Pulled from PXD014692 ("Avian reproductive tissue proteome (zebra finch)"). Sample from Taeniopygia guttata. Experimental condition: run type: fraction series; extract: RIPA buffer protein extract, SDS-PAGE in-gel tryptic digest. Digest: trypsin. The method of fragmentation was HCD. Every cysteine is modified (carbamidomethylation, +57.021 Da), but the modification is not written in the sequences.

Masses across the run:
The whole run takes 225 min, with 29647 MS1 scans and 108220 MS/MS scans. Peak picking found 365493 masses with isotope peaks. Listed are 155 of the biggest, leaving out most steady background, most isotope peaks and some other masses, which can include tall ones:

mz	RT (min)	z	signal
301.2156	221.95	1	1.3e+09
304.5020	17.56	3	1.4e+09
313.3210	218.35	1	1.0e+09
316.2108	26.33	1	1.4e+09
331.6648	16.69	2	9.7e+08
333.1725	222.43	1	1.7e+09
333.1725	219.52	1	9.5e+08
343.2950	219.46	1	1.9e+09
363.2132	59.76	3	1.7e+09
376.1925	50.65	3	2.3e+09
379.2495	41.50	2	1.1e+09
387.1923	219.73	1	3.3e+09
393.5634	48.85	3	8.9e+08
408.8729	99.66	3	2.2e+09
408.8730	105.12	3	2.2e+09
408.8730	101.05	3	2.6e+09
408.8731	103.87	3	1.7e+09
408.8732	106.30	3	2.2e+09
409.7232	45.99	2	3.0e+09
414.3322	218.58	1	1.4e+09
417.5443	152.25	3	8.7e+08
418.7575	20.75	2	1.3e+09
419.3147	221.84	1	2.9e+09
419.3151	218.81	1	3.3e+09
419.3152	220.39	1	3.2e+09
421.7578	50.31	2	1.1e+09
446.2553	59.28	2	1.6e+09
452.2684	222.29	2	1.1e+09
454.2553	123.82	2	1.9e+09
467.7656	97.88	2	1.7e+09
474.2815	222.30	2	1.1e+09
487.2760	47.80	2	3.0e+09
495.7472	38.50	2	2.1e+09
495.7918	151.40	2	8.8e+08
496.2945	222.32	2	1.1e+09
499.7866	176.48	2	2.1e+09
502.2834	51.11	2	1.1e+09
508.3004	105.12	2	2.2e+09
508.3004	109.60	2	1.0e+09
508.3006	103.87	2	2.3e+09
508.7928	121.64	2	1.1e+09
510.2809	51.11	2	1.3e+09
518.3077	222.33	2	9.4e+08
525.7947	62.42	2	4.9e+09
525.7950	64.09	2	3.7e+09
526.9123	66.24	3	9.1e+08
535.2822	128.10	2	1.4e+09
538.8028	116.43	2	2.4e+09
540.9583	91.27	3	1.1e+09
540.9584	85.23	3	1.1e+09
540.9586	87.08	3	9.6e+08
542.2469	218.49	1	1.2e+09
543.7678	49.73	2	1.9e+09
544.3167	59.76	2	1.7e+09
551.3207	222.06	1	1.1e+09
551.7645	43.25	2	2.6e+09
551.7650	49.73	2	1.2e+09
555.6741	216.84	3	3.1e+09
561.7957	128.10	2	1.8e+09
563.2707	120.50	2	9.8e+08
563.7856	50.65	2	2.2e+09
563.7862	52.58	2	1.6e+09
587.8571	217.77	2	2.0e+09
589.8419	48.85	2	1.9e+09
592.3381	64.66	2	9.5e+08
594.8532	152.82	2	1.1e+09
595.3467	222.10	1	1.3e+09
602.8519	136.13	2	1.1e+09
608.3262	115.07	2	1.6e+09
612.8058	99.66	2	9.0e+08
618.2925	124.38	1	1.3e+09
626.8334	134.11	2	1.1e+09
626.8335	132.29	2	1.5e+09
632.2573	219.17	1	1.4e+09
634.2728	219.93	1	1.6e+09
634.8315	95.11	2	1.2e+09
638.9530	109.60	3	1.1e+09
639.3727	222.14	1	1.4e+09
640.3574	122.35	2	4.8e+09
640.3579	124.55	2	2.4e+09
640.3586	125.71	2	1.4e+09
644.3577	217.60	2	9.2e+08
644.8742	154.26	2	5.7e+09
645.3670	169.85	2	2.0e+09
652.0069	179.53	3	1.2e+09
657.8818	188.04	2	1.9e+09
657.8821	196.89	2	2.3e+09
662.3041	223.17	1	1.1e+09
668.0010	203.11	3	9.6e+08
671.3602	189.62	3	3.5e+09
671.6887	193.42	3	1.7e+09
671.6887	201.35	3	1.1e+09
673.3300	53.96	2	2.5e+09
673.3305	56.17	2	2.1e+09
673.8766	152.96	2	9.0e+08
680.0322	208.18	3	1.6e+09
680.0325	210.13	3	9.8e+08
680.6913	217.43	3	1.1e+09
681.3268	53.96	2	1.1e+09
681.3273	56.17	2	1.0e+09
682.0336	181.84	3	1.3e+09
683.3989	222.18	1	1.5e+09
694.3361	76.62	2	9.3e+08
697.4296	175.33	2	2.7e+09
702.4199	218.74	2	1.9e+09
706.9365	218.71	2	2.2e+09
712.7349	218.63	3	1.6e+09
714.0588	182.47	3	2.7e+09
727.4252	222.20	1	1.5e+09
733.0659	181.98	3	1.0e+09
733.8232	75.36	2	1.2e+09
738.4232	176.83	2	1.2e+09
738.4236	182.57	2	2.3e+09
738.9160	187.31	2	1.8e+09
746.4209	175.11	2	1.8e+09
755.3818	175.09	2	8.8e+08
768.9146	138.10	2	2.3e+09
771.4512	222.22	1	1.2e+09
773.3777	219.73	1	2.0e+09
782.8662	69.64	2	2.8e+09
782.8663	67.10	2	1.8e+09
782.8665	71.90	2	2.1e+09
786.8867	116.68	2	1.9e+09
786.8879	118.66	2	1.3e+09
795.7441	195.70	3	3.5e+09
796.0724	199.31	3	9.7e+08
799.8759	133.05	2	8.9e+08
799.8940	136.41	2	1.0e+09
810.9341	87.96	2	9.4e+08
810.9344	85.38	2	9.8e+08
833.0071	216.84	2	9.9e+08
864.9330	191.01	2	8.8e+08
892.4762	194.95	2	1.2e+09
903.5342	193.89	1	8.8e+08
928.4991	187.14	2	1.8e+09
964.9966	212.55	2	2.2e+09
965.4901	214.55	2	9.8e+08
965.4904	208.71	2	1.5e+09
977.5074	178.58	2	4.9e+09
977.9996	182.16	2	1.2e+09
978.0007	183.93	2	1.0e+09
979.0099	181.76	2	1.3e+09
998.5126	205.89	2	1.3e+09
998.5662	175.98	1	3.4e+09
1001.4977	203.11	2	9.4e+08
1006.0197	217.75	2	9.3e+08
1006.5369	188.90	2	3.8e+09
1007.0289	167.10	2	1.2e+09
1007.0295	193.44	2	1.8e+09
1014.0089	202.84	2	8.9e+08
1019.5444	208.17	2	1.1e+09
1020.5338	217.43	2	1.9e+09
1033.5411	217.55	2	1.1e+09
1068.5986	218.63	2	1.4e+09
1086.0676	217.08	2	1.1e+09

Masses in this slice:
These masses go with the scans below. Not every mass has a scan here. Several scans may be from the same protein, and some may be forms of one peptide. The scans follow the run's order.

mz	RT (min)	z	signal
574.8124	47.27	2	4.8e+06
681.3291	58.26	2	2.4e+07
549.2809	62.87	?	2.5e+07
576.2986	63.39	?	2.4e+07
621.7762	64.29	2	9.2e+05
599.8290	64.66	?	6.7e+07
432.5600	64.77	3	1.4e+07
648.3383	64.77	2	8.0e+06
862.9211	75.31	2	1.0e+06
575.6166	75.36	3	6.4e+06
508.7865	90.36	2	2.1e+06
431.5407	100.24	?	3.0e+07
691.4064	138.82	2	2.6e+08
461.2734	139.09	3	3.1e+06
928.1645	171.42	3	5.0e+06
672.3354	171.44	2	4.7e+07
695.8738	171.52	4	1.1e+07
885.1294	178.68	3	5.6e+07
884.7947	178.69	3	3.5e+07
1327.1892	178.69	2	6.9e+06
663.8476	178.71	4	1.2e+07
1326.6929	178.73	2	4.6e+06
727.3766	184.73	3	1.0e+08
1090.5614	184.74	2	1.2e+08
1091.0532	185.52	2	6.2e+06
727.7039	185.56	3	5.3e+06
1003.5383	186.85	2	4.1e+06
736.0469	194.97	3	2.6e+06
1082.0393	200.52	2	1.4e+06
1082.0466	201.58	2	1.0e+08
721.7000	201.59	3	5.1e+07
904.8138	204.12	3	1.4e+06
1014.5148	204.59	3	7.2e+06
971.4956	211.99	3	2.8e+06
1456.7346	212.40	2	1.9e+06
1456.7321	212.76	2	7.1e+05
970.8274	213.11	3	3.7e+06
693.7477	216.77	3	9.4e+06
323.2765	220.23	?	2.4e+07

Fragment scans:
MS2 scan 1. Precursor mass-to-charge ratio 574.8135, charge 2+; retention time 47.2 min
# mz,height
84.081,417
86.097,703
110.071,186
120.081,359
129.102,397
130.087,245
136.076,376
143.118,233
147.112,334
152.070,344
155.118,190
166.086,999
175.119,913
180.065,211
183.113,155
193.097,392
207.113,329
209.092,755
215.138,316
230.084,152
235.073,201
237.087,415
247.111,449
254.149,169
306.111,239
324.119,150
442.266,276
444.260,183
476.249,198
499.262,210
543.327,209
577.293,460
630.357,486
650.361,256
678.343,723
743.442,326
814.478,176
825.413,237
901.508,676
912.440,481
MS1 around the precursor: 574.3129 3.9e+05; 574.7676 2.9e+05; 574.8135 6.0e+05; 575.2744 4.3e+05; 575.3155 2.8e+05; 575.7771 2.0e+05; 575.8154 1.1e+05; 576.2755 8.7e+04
Candidate: VM[+15.9949]SALSVAPTR via the M+1 peak (99%)
What each peak is:
175.119  y1
86.097  imm L/I
901.508  y9
630.357  y6
247.111  b2
743.442  y7
306.111  internal M[+15.9949]SA
543.327  y5
444.260  y4
814.478  y8
183.113  b2-CH4SO

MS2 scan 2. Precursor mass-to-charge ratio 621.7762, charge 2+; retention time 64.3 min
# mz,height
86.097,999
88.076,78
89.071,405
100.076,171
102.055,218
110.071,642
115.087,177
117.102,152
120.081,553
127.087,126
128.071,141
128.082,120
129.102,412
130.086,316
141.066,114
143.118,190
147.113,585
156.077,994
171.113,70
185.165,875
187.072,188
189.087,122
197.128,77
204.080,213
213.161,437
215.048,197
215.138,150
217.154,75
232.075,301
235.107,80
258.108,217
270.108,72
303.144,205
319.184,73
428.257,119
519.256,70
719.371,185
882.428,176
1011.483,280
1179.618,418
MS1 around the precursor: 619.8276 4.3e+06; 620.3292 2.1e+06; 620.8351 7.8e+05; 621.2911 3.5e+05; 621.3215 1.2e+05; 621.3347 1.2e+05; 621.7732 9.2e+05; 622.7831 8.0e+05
Candidate: ACEYTVEGWK (99%)
What each peak is:
147.113  y1
129.102  y1-H2O
130.086  y1-NH3
232.075  b2
1011.483  y8
102.055  imm E
204.080  a2
719.371  y6
882.428  y7
519.256  y4

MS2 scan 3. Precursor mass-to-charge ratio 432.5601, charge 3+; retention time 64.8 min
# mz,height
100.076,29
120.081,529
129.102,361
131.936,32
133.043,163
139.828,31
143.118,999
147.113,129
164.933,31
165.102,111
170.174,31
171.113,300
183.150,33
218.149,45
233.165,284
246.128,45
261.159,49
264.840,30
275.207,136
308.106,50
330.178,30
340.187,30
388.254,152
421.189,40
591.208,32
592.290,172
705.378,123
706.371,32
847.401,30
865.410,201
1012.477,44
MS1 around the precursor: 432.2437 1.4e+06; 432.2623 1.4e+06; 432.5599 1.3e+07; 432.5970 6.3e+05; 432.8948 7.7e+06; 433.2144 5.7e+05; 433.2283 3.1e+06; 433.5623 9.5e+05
Candidate: AVLFCLSDDKK (99%)
What each peak is:
143.118  a2
120.081  imm F
129.102  y1-H2O
171.113  b2
233.165  internal LF-CO
865.410  y7
592.290  y5
133.043  imm C(cam)
275.207  y2
147.113  y1
705.378  y6
308.106  internal FC
261.159  internal LF
1012.477  y8
421.189  internal LFC
847.401  y7-H2O

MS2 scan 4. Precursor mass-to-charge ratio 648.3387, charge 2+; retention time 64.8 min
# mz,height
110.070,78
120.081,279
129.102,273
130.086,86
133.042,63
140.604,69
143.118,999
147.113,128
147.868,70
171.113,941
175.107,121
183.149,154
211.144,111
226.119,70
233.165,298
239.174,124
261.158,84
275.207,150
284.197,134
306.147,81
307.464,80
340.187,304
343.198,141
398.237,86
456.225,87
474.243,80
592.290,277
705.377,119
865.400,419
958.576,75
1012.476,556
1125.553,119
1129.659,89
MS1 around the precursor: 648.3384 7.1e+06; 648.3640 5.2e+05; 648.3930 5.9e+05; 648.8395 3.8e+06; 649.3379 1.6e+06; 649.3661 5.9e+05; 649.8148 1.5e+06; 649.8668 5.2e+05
Same neutral mass as scan 3, at another charge and at about the same time. The peaks in common include scan 3's b2, y1, y2, y5, y6, y7 and y8.
Candidate: AVLFCLSDDKK (99%)
What each peak is:
143.118  a2
171.113  b2
1012.476  y8
865.400  y7
233.165  internal LF-CO
120.081  imm F
592.290  y5
129.102  y1-H2O
275.207  y2
284.197  b3
147.113  y1
705.377  y6
1125.553  y9
130.086  y1-NH3
261.158  internal LF
133.042  imm C(cam)

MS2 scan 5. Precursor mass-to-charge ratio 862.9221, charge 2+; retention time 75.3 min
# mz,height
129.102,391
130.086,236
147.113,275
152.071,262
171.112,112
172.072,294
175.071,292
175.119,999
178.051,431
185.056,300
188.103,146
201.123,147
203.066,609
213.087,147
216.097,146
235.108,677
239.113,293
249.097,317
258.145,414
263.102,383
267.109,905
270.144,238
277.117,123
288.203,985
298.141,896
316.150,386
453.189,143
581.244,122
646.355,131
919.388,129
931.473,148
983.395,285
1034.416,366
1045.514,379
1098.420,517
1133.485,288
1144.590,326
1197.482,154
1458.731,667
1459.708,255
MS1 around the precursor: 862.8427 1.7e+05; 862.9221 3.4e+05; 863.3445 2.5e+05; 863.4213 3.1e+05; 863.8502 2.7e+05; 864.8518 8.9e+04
Candidate: HEWQVNGLDDIKDR (99%)
What each peak is:
175.119  y1
267.109  b2
1458.731  y12
1045.514  y9
1144.590  y10
249.097  b2-H2O
239.113  a2
931.473  y8
453.189  b3
646.355  y5
581.244  b4

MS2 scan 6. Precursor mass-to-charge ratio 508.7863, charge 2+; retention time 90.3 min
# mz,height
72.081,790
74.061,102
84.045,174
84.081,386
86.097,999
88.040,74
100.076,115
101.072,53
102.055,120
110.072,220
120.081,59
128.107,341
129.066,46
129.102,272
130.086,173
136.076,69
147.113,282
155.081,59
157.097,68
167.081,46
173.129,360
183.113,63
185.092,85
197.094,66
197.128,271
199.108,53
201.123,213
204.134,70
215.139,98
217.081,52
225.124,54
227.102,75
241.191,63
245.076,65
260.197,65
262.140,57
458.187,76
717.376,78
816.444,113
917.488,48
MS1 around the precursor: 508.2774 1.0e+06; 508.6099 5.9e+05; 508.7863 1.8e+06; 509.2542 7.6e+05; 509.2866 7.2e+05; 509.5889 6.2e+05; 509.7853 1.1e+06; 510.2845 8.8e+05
Candidate: VTVNDEVIK (99%)
What each peak is:
86.097  imm L/I
72.081  imm V
84.081  imm K-NH3
173.129  a2
147.113  y1
129.102  y1-H2O
201.123  b2
84.045  imm E-H2O
130.086  y1-NH3
102.055  imm E
816.444  y7
74.061  imm T
717.376  y6
458.187  internal VNDE
88.040  imm D
245.076  internal DE
260.197  y2
183.113  b2-H2O
217.081  internal DE-CO
917.488  y8

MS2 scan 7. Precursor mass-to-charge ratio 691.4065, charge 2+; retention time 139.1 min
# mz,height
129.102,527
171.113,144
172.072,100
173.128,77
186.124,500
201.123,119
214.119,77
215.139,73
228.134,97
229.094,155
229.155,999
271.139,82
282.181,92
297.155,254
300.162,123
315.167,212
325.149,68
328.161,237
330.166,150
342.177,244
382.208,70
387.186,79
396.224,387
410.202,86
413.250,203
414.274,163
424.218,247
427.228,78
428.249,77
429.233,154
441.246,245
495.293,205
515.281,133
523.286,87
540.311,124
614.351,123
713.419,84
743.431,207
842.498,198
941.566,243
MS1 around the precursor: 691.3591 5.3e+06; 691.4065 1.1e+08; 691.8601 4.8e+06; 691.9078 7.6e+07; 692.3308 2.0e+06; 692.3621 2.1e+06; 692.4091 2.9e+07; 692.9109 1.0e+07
Candidate: LGGNVVVSLEGKPL (99%)
What each peak is:
229.155  y2
186.124  internal GK
297.155  internal EGK-H2O
424.218  b5-NH3
441.246  b5
342.177  b4
941.566  y9
328.161  internal GGNV
315.167  internal EGK
743.431  y7
413.250  a5
842.498  y8
414.274  y4
229.094  internal GGN
429.233  internal VSLE
330.166  internal SLE
171.113  b2
540.311  b6
201.123  internal SL
172.072  internal GN
228.134  b3
523.286  b6-NH3
271.139  internal GNV
387.186  internal SLEG
173.128  internal SL-CO
428.249  internal LEGK
214.119  internal NV
325.149  b4-NH3

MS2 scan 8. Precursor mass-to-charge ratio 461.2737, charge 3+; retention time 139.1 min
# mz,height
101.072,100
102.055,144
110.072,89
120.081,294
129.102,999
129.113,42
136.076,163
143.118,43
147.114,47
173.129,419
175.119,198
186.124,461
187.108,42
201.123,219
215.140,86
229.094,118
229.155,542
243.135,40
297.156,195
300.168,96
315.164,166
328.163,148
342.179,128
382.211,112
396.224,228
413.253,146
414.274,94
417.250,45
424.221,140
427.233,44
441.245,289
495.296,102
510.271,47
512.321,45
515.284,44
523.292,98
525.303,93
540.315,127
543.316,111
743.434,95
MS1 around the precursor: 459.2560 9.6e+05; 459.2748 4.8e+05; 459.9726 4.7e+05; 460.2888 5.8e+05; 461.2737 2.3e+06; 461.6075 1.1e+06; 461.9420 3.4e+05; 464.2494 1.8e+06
Same neutral mass as scan 7, in a different charge state and at about the same time. Shared peaks include scan 7's b4, b5, b6, y2, y4 and y7.
Candidate: LGGNVVVSLEGKPL (99%)
What each peak is:
229.155  y2
441.245  b5
328.163  internal GGNV
413.253  a5
102.055  imm E
424.221  b5-NH3
342.179  b4
540.315  b6
229.094  internal GGN
543.316  y5
523.292  b6-NH3
743.434  y7
414.274  y4
525.303  y5-H2O
512.321  a6
143.118  a2

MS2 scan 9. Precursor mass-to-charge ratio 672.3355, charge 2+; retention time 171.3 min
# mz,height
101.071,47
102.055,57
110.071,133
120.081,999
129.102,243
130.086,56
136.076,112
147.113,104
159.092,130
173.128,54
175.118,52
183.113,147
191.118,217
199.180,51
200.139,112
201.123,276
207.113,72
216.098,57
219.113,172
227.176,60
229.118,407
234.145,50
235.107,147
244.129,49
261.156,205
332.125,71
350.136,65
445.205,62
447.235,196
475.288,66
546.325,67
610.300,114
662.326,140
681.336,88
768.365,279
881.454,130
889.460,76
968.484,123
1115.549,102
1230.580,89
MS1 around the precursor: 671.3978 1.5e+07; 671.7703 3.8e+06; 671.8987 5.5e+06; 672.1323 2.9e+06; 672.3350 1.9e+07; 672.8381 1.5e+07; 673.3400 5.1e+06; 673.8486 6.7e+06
Candidate: IDFSLSAYWNK (99%)
What each peak is:
120.081  imm F
229.118  b2
768.365  y6
201.123  a2
129.102  y1-H2O
261.156  y2
447.235  y3
235.107  internal FS
159.092  imm W
881.454  y7
968.484  y8
610.300  y4
136.076  imm Y
147.113  y1
1115.549  y9
1230.580  y10
681.336  y5
207.113  internal FS-CO
332.125  internal DFS-H2O
350.136  internal DFS
445.205  b4-H2O
130.086  y1-NH3
244.129  y2-NH3

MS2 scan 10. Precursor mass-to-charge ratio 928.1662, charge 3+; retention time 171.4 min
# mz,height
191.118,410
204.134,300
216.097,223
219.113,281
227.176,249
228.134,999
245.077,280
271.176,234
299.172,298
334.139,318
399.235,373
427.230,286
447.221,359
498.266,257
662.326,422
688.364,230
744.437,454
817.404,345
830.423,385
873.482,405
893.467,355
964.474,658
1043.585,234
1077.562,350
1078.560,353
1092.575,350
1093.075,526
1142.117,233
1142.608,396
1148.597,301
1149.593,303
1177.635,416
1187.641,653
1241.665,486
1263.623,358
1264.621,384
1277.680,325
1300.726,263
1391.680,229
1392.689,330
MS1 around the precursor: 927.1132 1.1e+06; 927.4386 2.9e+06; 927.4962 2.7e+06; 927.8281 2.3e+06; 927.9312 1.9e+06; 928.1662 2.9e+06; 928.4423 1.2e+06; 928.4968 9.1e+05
Candidate: GGLAGAAVYVAHDQGLLGSGIEGAEALRK via the M+2 peak (90%)
What each peak is:
228.134  b3
1187.641  y12
1093.075  y21++ isotope
1241.665  y25++
744.437  y7
1177.635  y23++
873.482  y8
399.235  a6
1092.575  y21++
299.172  b4
427.230  b6
1300.726  y13
498.266  b7
271.176  a4
1043.585  y10
1142.117  y22++

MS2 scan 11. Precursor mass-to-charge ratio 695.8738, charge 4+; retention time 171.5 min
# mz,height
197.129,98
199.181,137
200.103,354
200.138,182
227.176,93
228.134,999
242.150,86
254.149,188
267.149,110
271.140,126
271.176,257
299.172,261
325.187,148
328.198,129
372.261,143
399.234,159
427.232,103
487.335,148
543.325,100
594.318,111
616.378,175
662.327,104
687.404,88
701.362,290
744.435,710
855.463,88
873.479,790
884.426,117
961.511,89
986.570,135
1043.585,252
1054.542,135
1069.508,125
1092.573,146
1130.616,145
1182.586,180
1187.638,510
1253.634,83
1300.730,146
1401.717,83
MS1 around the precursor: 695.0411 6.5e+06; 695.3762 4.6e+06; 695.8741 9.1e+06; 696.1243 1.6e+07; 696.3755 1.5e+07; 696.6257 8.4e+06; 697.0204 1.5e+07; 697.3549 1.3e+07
Candidate: GGLAGAAVYVAHDQGLLGSGIEGAEALRK (99%)
What each peak is:
228.134  b3
873.479  y8
744.435  y7
1187.638  y12
200.103  internal AGA
299.172  b4
271.176  a4
1043.585  y10
200.138  a3
1182.586  b13
616.378  y5
399.234  a6
487.335  y4
1092.573  y21++
1300.730  y13
1130.616  y11
199.181  internal LL-CO
986.570  y9
271.140  internal AGAA
594.318  y12++
427.232  b6
227.176  internal LL
961.511  y19++
855.463  y8-H2O
242.150  internal GLA

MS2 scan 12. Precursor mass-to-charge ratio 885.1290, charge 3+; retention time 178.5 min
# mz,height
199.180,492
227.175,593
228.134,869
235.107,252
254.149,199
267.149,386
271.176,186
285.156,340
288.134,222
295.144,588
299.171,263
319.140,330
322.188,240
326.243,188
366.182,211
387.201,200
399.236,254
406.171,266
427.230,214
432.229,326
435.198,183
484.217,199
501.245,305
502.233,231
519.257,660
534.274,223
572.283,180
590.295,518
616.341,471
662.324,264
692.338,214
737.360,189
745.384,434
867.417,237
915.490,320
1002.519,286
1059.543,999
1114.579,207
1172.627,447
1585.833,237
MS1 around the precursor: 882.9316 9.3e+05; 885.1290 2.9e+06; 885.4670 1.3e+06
Candidate: GGLAGAAVYVAHDQGLLGSGIEGAEALR via the M+1 peak (90%)
What each peak is:
1059.543  y11
228.134  b3
616.341  y6
1172.627  y12
745.384  y7
915.490  y9
1002.519  y10
299.171  b4
399.236  a6
427.230  b6
271.176  y2-NH3

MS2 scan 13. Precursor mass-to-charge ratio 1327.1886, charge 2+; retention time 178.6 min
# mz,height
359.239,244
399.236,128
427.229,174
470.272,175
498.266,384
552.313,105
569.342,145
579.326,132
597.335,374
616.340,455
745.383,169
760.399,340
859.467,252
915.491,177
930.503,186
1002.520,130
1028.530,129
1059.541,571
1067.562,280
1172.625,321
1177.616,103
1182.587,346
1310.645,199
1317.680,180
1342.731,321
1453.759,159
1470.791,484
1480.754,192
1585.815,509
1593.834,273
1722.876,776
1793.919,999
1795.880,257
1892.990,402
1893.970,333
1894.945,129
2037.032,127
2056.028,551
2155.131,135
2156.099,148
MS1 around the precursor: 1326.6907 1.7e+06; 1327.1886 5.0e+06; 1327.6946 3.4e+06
Candidate: GGLAGAAVYVAHDQGLLGSGIEGAEALR via the M+1 peak (99%)
What each peak is:
1793.919  y18
1722.876  y17
1059.541  y11
2056.028  y20
1585.815  y16
1470.791  y15
616.340  y6
1892.990  y19
498.266  b7
597.335  b8
1182.587  b13
760.399  b9
1342.731  y14
1172.625  y12
1067.562  b12
1593.834  b17
859.467  b10
359.239  y3
1310.645  b14
1480.754  b16
930.503  b11
1317.680  p-H2O++
915.491  y9
470.272  y4-H2O
427.229  b6
745.383  y7
1453.759  y15-NH3
569.342  a8
579.326  b8-H2O
1002.520  y10
1028.530  y20++
399.236  a6
2037.032  b22
1177.616  y24++

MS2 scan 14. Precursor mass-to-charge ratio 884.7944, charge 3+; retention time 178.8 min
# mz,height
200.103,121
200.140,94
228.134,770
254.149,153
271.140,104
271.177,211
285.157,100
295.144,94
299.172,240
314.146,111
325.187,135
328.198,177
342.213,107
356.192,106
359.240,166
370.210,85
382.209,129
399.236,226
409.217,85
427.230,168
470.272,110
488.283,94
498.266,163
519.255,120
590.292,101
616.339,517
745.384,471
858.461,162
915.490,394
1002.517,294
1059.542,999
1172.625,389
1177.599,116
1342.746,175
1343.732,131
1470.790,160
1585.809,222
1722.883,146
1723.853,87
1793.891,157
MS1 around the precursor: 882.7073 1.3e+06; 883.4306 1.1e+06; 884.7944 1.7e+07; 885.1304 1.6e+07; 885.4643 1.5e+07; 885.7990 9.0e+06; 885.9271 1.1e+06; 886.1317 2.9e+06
Compared with scan 11, this peptide measures about 128.10 Da lighter. The peaks in common include that scan's b3, b4 and b6. Moved by the same mass: scan 11's y4 to 359.240 (y3 here), y5 to 488.283 (y4 here), y7 to 616.339 (y6 here), y8 to 745.384 (y7 here), y9 to 858.461 (y8 here).
Candidate: GGLAGAAVYVAHDQGLLGSGIEGAEALR (99%)
What each peak is:
1059.542  y11
228.134  b3
616.339  y6
745.384  y7
915.490  y9
1172.625  y12
1002.517  y10
299.172  b4
399.236  a6
1585.809  y16
271.177  y2-NH3
328.198  a5
1342.746  y14
427.230  b6
359.240  y3
498.266  b7
858.461  y8
1470.790  y15
1793.891  y18
1722.883  y17
200.103  internal AGA
1177.599  y24++
470.272  y4-H2O
342.213  y3-NH3
356.192  b5
271.140  internal AGAA
200.140  a3
488.283  y4
409.217  b6-H2O

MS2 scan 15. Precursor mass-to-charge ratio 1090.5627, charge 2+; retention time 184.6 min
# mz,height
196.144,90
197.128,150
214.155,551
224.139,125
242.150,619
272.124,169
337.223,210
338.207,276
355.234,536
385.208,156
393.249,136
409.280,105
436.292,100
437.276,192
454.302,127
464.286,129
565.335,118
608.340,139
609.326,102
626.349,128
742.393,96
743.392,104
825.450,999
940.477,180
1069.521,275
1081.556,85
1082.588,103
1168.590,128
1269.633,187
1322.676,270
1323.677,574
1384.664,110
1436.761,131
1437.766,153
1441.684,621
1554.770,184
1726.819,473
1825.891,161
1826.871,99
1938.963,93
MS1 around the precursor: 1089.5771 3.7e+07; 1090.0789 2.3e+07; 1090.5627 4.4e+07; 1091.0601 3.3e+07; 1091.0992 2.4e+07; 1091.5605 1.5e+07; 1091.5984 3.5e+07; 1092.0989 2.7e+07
Candidate: QILVGDIGDTVEDPYTAFVK (99%)
What each peak is:
825.450  y7
1441.684  y13
242.150  b2
214.155  a2
355.234  b3
1726.819  y16
338.207  b3-NH3
1069.521  y9
337.223  b3-H2O
437.276  b4-NH3
1269.633  y11
1554.770  y14
940.477  y8
272.124  internal VGD
1825.891  y17
385.208  internal LVGD
608.340  b6-H2O
393.249  y3
464.286  y4
626.349  b6
1168.590  y10
454.302  b4
224.139  b2-H2O
565.335  y5
1384.664  y12
609.326  b6-NH3
436.292  b4-H2O
1938.963  y18
1081.556  p-H2O++

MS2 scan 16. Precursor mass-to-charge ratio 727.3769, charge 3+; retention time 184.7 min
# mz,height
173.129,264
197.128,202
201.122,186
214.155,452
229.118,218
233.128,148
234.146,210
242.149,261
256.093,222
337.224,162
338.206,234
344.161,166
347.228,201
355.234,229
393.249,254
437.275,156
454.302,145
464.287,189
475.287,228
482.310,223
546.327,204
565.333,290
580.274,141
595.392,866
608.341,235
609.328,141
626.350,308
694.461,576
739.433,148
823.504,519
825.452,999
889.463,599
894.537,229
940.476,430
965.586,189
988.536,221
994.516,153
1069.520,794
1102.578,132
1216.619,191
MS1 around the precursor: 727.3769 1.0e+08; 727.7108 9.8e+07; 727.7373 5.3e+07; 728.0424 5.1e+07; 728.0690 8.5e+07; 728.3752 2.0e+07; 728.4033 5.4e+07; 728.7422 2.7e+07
Same neutral mass as scan 15, at another charge and at about the same time. Shared peaks include scan 15's b4, b6, y3, y4, y5, y7, y8 and y9.
Candidate: QILVGDIGDTVEDPYTAFVK (99%)
What each peak is:
825.452  y7
1069.520  y9
214.155  a2
940.476  y8
626.350  b6
565.333  y5
173.129  internal TV-CO
242.149  b2
393.249  y3
608.341  b6-H2O
338.206  b3-NH3
355.234  b3
229.118  internal DI
197.128  y3++
464.287  y4
201.122  internal TV
337.224  b3-H2O
437.275  b4-NH3
994.516  b10-H2O
739.433  b7
454.302  b4
580.274  internal PYTAF
609.328  b6-NH3

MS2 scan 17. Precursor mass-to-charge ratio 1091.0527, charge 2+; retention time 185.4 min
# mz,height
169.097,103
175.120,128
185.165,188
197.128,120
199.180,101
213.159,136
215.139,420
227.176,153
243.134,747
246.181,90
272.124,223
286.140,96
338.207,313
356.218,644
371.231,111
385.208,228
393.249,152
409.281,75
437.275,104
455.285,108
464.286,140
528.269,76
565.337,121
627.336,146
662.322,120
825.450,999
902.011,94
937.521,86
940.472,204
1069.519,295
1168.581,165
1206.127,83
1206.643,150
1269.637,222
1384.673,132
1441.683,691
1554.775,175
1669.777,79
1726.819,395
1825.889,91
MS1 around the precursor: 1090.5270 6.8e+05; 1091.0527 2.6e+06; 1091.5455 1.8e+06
Compared with scan 15, the neutral mass is about 0.98 Da heavier. The peaks in common include scan 15's y9, y10, y11, y12, y13, y14, y16 and y17. Shifted by that mass: that scan's b2 to 243.134, b3 to 356.218, b4 to 455.285, b6 to 627.336.
Candidate: Q[+0.9840]ILVGDIGDTVEDPYTAFVK (99%)
What each peak is:
825.450  y7
243.134  b2
1441.683  y13
356.218  b3
215.139  a2
1726.819  y16
338.207  b3-H2O
1069.519  y9
385.208  internal LVGD
272.124  internal VGD
1269.637  y11
940.472  y8
185.165  internal LV-CO
1554.775  y14
1168.581  y10
227.176  internal IL
393.249  y3
627.336  b6
464.286  y4
213.159  internal LV
1384.673  y12
565.337  y5
455.285  b4
437.275  b4-H2O
199.180  internal IL-CO
286.140  internal GDI
1825.889  y17
246.181  y2

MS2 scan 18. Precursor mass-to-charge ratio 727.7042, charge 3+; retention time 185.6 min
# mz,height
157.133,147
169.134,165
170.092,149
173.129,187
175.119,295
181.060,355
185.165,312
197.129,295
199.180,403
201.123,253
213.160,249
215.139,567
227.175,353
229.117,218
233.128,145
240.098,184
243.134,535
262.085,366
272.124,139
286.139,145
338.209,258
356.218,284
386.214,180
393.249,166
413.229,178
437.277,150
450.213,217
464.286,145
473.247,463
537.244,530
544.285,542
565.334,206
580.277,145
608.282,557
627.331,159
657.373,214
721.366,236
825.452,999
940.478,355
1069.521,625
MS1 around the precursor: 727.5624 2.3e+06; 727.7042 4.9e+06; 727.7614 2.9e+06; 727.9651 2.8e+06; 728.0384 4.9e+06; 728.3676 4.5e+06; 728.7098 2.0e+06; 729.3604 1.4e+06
Same neutral mass as scan 17, in a different charge state and at about the same time. Recurring here: that scan's b3, b6, y3, y4, y5, y7, y8 and y9.
Candidate: Q[+0.9840]ILVGDIGDTVEDPYTAFVK (90%)
What each peak is:
825.452  y7
1069.521  y9
215.139  a2
243.134  b2
199.180  internal IL-CO
940.478  y8
227.175  internal IL
185.165  internal LV-CO
197.129  y3++
356.218  b3
338.209  b3-H2O
201.123  internal TV
213.160  internal LV
229.117  internal DI
565.334  y5
173.129  internal TV-CO
413.229  y7++
393.249  y3
627.331  b6
437.277  b4-H2O
580.277  internal PYTAF
464.286  y4
286.139  internal GDI
272.124  internal VGD

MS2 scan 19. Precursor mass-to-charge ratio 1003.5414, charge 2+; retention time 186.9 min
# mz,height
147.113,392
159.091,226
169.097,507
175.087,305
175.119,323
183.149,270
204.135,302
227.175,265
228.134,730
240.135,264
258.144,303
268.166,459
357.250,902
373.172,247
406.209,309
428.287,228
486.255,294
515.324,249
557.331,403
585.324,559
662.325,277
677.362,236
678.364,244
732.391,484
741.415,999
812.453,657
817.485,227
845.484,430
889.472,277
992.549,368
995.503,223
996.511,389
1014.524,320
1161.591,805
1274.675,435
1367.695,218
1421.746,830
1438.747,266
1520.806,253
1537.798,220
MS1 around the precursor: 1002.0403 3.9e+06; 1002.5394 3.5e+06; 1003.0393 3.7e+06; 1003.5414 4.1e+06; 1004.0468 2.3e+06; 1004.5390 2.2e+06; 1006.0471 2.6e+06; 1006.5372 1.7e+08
Candidate: KEDLVFIFW[+15.9949]APESAPLK (90%)
What each peak is:
741.415  y7
357.250  y3
1421.746  y12
1161.591  y10
812.453  y8
585.324  b5
169.097  internal AP
732.391  b6
1274.675  y11
845.484  b7
557.331  a5
147.113  y1
996.511  y9-H2O
992.549  b8
1014.524  y9
258.144  b2
486.255  b4
240.135  b2-H2O
1520.806  y13
515.324  y5
373.172  b3
428.287  y4
817.485  a7
159.091  imm W

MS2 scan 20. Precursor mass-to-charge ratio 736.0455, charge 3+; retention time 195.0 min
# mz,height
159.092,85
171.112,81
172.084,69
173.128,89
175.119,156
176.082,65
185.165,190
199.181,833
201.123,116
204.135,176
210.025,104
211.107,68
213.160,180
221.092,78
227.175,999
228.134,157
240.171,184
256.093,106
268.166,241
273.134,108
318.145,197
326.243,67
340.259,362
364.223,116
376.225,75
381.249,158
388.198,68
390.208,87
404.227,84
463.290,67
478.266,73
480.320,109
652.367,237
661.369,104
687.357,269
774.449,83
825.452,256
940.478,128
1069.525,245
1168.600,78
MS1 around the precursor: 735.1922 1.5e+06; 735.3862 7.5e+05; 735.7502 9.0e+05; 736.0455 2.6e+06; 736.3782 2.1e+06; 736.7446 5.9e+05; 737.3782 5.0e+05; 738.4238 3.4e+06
Candidate: [+26.0157]-QILVGDIGDTVEDPYTAFVK (35%)
What each peak is:
825.452  y7
1069.525  y9
268.166  b2
652.367  b6
240.171  a2
381.249  b3
940.478  y8
364.223  b3-NH3
480.320  b4
404.227  y7-H2O++
1168.600  y10
376.225  y3-NH3
326.243  internal ILV
463.290  b4-NH3

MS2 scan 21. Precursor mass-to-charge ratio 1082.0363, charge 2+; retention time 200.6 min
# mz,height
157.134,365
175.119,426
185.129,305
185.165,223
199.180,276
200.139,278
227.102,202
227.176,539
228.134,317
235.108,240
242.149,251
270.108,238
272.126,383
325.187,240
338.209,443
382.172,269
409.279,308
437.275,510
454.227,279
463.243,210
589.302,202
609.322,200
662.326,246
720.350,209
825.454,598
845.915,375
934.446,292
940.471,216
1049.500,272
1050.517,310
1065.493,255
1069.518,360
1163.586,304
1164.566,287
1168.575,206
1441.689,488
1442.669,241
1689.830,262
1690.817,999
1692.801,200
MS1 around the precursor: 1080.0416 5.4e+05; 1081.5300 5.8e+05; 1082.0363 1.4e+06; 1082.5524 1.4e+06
Relative to scan 16, this peptide measures about 17.05 Da lighter. Shared peaks include that scan's y7, y8 and y9.
Candidate: [-17.0265]-QILVGDIGDTVEDPYTAFVK (90%)
What each peak is:
825.454  y7
437.275  b4
1441.689  y13
338.209  b3
272.126  internal VGD
1069.518  y9
409.279  a4
940.471  y8
1168.575  y10
609.322  b6

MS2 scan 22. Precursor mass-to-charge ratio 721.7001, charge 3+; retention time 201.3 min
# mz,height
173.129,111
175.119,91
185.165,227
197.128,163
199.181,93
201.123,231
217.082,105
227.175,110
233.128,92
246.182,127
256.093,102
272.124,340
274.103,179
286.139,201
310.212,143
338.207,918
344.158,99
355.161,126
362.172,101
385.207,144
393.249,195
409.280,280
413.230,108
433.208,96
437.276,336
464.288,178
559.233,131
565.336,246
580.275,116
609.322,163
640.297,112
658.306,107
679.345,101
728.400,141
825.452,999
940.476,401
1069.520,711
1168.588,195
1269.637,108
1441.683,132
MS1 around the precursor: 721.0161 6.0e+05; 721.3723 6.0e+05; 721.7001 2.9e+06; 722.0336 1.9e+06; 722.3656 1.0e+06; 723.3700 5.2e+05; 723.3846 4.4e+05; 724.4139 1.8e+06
The same neutral mass as scan 21, in a different charge state. Recurring here: that scan's b3, b4, b6, y7, y8, y9, y10 and y13.
Candidate: [-17.0265]-QILVGDIGDTVEDPYTAFVK (99%)
What each peak is:
825.452  y7
338.207  b3
1069.520  y9
940.476  y8
272.124  internal VGD
437.276  b4
409.280  a4
565.336  y5
201.123  internal TV
286.139  internal GDI
393.249  y3
1168.588  y10
274.103  internal GDT
464.288  y4
609.322  b6
197.128  y3++
385.207  internal LVGD
310.212  a3
728.400  y6
1441.683  y13
246.182  y2
580.275  internal PYTAF
173.129  internal TV-CO
227.175  internal IL
413.230  y7++
1269.637  y11
217.082  internal DT
256.093  internal GDT-H2O
362.172  internal PYT
679.345  internal PYTAFV
344.158  internal PYT-H2O
433.208  internal PYTA
199.181  internal IL-CO

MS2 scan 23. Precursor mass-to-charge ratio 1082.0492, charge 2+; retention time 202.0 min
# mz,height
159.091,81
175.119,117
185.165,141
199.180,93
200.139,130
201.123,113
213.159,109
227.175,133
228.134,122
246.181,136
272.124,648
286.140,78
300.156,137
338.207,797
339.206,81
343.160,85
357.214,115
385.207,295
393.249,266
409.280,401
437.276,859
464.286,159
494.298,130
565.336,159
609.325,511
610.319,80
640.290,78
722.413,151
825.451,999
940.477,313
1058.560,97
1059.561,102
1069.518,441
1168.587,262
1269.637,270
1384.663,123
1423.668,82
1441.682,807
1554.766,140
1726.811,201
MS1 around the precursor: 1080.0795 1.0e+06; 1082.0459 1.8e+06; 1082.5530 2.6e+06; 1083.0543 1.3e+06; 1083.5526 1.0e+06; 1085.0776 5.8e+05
The same neutral mass as scan 22, in a different charge state. Recurring here: that scan's y4, y5, y7, y8, y9, y10, y11 and y13.
Candidate: [-17.0265]-QILVGDIGDTVEDPYTAFVK (99%)
What each peak is:
825.451  y7
437.276  b4
1441.682  y13
338.207  b3
272.124  internal VGD
609.325  b6
1069.518  y9
409.280  a4
940.477  y8
385.207  internal LVGD
1269.637  y11
393.249  y3
1168.587  y10
1726.811  y16
464.286  y4
565.336  y5
722.413  b7
185.165  internal LV-CO
1554.766  y14
246.181  y2
227.175  internal IL
494.298  b5
1384.663  y12
201.123  internal TV
213.159  internal LV
199.180  internal IL-CO
343.160  internal GDIG
1423.668  y13-H2O
286.140  internal GDI

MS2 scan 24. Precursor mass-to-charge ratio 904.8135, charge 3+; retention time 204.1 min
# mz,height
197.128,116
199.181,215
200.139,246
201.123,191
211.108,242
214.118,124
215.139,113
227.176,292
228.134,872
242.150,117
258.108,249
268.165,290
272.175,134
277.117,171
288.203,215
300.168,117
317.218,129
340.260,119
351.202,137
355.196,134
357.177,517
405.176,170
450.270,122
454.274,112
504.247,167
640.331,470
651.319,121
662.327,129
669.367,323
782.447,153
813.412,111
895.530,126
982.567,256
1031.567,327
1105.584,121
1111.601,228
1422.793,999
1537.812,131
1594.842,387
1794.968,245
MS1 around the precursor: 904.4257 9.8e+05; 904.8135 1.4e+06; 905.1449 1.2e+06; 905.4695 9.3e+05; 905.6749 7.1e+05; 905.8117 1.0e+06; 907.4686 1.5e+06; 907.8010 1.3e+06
Candidate: VQEFFPAVSLGDPTLESLLSQHGLK (99%)
What each peak is:
1422.793  y13
228.134  b2
357.177  b3
1594.842  y15
1031.567  y20++
669.367  y6
227.176  internal LL
268.165  internal PAV
982.567  y9
258.108  internal QE
200.139  a2
1794.968  y17
211.108  b2-NH3
1111.601  y10
199.181  internal LL-CO
201.123  internal SL
277.117  internal EF
405.176  internal QEF
504.247  b4
782.447  y7
355.196  internal PAVS
1537.812  y14
317.218  y3
895.530  y8
651.319  b5
197.128  internal TL-H2O
215.139  internal TL
454.274  y4

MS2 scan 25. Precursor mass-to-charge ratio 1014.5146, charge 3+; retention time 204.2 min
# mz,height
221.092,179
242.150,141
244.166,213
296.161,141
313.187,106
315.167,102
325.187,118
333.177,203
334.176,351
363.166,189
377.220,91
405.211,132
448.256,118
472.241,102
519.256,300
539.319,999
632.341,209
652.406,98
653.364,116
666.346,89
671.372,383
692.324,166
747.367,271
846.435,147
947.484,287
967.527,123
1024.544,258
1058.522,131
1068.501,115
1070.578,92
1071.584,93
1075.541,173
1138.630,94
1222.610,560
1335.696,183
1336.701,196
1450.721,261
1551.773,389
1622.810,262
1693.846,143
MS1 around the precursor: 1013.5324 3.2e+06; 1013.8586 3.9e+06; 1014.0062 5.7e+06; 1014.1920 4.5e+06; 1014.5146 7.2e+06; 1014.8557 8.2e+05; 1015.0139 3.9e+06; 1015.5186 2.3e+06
Candidate: KAQETLPPTIQEWTDYLGWELPPTPK via the M+3 peak (80%) or KAQETLPPTIQ[+0.9840]EWTDYLGWELPPTPK via the M+2 peak (5%)
Either deamidation, or the instrument picked a heavier isotope.
What each peak is, taking the likeliest candidate:
539.319  y5
671.372  b6
334.176  internal YLG
1024.544  y9
244.166  y2
1336.701  b12
296.161  internal PPT
967.527  y8
653.364  b6-H2O
472.241  internal QETL
652.406  y6
666.346  internal PPTIQE

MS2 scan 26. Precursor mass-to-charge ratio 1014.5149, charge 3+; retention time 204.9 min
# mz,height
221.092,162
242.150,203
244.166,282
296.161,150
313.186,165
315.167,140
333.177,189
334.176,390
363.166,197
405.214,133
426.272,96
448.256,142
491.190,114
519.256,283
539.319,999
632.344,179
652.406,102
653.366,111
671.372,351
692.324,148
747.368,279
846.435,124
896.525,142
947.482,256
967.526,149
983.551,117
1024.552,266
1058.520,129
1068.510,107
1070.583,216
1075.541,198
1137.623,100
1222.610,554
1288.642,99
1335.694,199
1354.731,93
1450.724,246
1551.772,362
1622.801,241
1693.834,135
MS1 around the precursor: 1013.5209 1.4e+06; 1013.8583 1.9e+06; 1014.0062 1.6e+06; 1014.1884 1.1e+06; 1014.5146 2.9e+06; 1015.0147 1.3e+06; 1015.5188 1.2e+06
Candidate: KAQETLPPTIQ[+0.9840]EWTDYLGWELPPTPK via the M+2 peak (55%) or KAQETLPPTIQEWTDYLGWELPPTPK via the M+3 peak (30%)
Either deamidation, or the instrument picked a heavier isotope.
What each peak is, taking the likeliest candidate:
539.319  y5
334.176  internal YLG
671.372  b6
244.166  y2
1024.552  y9
296.161  internal PPT
967.526  y8
653.366  b6-H2O
652.406  y6
1137.623  y10

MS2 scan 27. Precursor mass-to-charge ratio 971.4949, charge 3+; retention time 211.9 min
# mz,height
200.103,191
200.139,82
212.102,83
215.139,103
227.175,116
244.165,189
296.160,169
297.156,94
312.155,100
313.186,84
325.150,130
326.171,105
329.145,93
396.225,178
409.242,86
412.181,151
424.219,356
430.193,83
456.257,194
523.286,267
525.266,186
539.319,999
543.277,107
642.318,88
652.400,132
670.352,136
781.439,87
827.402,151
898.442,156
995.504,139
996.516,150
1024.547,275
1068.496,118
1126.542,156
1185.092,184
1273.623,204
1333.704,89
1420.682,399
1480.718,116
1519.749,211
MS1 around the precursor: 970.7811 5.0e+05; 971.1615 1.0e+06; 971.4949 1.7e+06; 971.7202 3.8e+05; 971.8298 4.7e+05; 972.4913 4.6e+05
Candidate: AQETLPPTIQEWTDYLGWELPPTPK via the M+2 peak (85%) or AQETLPPTIQ[+0.9840]EWTDYLGWELPPTPK via the M+1 peak (5%)
Either deamidation, or the instrument picked a heavier isotope.
What each peak is, taking the likeliest candidate:
539.319  y5
1024.547  y9
200.103  b2
244.165  y2
525.266  b5-H2O
296.160  internal PPT
412.181  b4-H2O
652.400  y6
543.277  b5
329.145  b3
781.439  y7
409.242  internal TLPP
430.193  b4

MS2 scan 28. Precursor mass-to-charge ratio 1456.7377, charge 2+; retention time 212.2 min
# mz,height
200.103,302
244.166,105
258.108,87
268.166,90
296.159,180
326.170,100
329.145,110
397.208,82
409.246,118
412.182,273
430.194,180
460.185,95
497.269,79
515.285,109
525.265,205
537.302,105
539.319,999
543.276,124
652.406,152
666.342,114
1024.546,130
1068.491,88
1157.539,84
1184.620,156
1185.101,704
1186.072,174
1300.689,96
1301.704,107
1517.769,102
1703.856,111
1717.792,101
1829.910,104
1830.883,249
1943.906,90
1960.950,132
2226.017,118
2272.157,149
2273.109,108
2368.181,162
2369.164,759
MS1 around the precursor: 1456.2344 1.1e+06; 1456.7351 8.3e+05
Candidate: AQETLPPTIQ[+0.9840]EWTDYLGWELPPTPK via the M+1 peak (85%)
What each peak is:
539.319  y5
2369.164  y20
1185.101  y20++
200.103  b2
412.182  b4-H2O
525.265  b5-H2O
296.159  internal PPT
430.194  b4
652.406  y6
1960.950  y16
1024.546  y9
543.276  b5
409.246  internal TLPP
329.145  b3
515.285  a5
1301.704  y11 isotope
244.166  y2
1300.689  y11
1943.906  y16-NH3
258.108  internal QE

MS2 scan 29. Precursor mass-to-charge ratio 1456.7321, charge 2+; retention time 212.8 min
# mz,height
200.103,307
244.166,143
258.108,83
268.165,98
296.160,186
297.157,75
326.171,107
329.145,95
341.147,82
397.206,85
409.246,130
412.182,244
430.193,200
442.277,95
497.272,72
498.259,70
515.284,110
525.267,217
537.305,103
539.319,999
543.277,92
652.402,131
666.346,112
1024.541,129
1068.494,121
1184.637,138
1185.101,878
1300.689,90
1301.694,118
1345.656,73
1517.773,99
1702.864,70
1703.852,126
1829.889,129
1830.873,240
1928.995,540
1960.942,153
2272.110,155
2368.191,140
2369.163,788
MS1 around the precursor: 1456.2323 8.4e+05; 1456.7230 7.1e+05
Candidate: AQETLPPTIQ[+0.9840]EWTDYLGWELPPTPK via the M+1 peak (90%)
What each peak is:
539.319  y5
1185.101  y20++
2369.163  y20
200.103  b2
412.182  b4-H2O
525.267  b5-H2O
430.193  b4
296.160  internal PPT
2272.110  y19
1960.942  y16
244.166  y2
652.402  y6
409.246  internal TLPP
1024.541  y9
1301.694  y11 isotope
515.284  a5
329.145  b3
543.277  b5
1300.689  y11
258.108  internal QE
1702.864  y14

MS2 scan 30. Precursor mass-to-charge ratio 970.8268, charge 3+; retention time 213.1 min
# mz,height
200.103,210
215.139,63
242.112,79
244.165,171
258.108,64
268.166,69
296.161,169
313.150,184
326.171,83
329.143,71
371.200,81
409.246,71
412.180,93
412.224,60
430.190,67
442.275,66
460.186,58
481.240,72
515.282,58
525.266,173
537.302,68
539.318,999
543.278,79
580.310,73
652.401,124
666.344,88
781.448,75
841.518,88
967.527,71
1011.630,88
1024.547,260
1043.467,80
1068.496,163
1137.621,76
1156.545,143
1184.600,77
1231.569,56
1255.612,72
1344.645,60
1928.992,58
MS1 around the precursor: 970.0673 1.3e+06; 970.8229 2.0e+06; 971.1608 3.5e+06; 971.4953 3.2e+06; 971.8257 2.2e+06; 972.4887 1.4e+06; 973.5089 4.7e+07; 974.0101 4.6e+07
Candidate: AQETLPPTIQEWTDYLGWELPPTPK (90%)
What each peak is:
539.318  y5
1024.547  y9
200.103  b2
525.266  b5-H2O
244.165  y2
296.161  internal PPT
652.401  y6
412.180  b4-H2O
666.344  internal PPTIQE
543.278  b5
1184.600  y20++
1137.621  y10
781.448  y7
967.527  y8
409.246  internal TLPP
329.143  b3
537.302  internal PPTIQ
430.190  b4
258.108  internal QE
215.139  internal TL
515.282  a5

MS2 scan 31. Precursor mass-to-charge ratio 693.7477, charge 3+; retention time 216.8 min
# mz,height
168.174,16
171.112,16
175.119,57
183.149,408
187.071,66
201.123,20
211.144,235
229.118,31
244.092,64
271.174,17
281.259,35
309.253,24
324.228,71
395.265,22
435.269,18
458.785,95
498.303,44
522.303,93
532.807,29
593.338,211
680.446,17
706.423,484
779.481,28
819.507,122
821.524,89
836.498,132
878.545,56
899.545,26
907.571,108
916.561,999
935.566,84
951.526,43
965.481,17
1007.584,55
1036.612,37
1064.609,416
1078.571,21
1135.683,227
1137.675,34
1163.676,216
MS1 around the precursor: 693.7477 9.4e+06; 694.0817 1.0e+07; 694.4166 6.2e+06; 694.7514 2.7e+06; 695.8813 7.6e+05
Candidate: IDLRPILGEGVPILASFLR (99%)
What each peak is:
916.561  y8
706.423  y6
1064.609  b10
183.149  internal PI-CO
211.144  internal PI
1135.683  a11
1163.676  b11
593.338  y5
819.507  y7
458.785  y8++
522.303  y4
821.524  b7
324.228  internal PIL
187.071  internal GE
244.092  internal GEG
175.119  y1
878.545  b8
1007.584  b9
498.303  b4
1036.612  a10
229.118  b2
532.807  b10++
395.265  internal PILA
201.123  a2
435.269  y3
271.174  y2-NH3
171.112  internal LG

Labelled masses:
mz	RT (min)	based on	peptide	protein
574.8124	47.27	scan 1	VM[+15.9949]SALSVAPTR via the M+1 peak	MICOS13
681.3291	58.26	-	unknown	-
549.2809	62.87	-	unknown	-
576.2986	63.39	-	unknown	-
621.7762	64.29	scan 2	ACEYTVEGWK	MICOS13
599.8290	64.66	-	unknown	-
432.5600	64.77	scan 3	AVLFCLSDDKK	CFL2
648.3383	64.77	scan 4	AVLFCLSDDKK	CFL2
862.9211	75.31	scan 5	HEWQVNGLDDIKDR	CFL2
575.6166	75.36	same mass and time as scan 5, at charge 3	HEWQVNGLDDIKDR	CFL2
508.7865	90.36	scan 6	VTVNDEVIK	CFL2
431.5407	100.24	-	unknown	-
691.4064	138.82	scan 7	LGGNVVVSLEGKPL	CFL2
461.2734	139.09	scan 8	LGGNVVVSLEGKPL	CFL2
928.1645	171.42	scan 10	GGLAGAAVYVAHDQGLLGSGIEGAEALRK via the M+2 peak	MICOS13
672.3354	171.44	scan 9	IDFSLSAYWNK	MICOS13
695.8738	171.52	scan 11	GGLAGAAVYVAHDQGLLGSGIEGAEALRK	MICOS13
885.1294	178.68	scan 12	GGLAGAAVYVAHDQGLLGSGIEGAEALR via the M+1 peak	MICOS13
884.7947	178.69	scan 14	GGLAGAAVYVAHDQGLLGSGIEGAEALR	MICOS13
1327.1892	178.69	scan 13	GGLAGAAVYVAHDQGLLGSGIEGAEALR via the M+1 peak	MICOS13
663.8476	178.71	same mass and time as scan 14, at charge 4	GGLAGAAVYVAHDQGLLGSGIEGAEALR	MICOS13
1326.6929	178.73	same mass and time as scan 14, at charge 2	GGLAGAAVYVAHDQGLLGSGIEGAEALR	MICOS13
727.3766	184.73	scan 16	QILVGDIGDTVEDPYTAFVK	CFL2
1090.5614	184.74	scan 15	QILVGDIGDTVEDPYTAFVK	CFL2
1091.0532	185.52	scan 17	Q[+0.9840]ILVGDIGDTVEDPYTAFVK	CFL2
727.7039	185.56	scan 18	Q[+0.9840]ILVGDIGDTVEDPYTAFVK	CFL2
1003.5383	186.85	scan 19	KEDLVFIFW[+15.9949]APESAPLK	CFL2
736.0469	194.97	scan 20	[+26.0157]-QILVGDIGDTVEDPYTAFVK (only a guess)	CFL2, if the peptide is right
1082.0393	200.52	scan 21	[-17.0265]-QILVGDIGDTVEDPYTAFVK	CFL2
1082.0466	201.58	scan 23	[-17.0265]-QILVGDIGDTVEDPYTAFVK	CFL2
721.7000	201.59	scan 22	[-17.0265]-QILVGDIGDTVEDPYTAFVK	CFL2
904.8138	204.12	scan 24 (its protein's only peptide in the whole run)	VQEFFPAVSLGDPTLESLLSQHGLK	LMF2 (rests on one peptide)
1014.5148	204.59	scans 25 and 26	KAQETLPPTIQEWTDYLGWELPPTPK via the M+3 peak (uncertain)	MICOS13
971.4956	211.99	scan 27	AQETLPPTIQEWTDYLGWELPPTPK via the M+2 peak	MICOS13
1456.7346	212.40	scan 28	AQETLPPTIQ[+0.9840]EWTDYLGWELPPTPK via the M+1 peak	MICOS13
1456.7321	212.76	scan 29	AQETLPPTIQ[+0.9840]EWTDYLGWELPPTPK via the M+1 peak	MICOS13
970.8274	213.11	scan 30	AQETLPPTIQEWTDYLGWELPPTPK	MICOS13
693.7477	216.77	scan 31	IDLRPILGEGVPILASFLR	CAND1
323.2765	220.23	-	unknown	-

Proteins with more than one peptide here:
- Scans 1, 2, 9, 10, 11, 12, 13, 14, 25, 26, 27, 28, 29 and 30: 7 peptides of MICOS complex subunit MIC13 (MICOS13, H0YQG0). These scans cover residues 15-79 and 84-104 of its 111 residues.
- Scans 3, 4, 5, 6, 7, 8, 15, 16, 17, 18, 19, 21, 22 and 23: 6 peptides of Cofilin 2 (CFL2, H0ZNW4). These scans cover residues 5-13, 35-45, 54-73, 96-112, 133-146 and 153-166 of its 166 residues. Scan 20 may belong here too.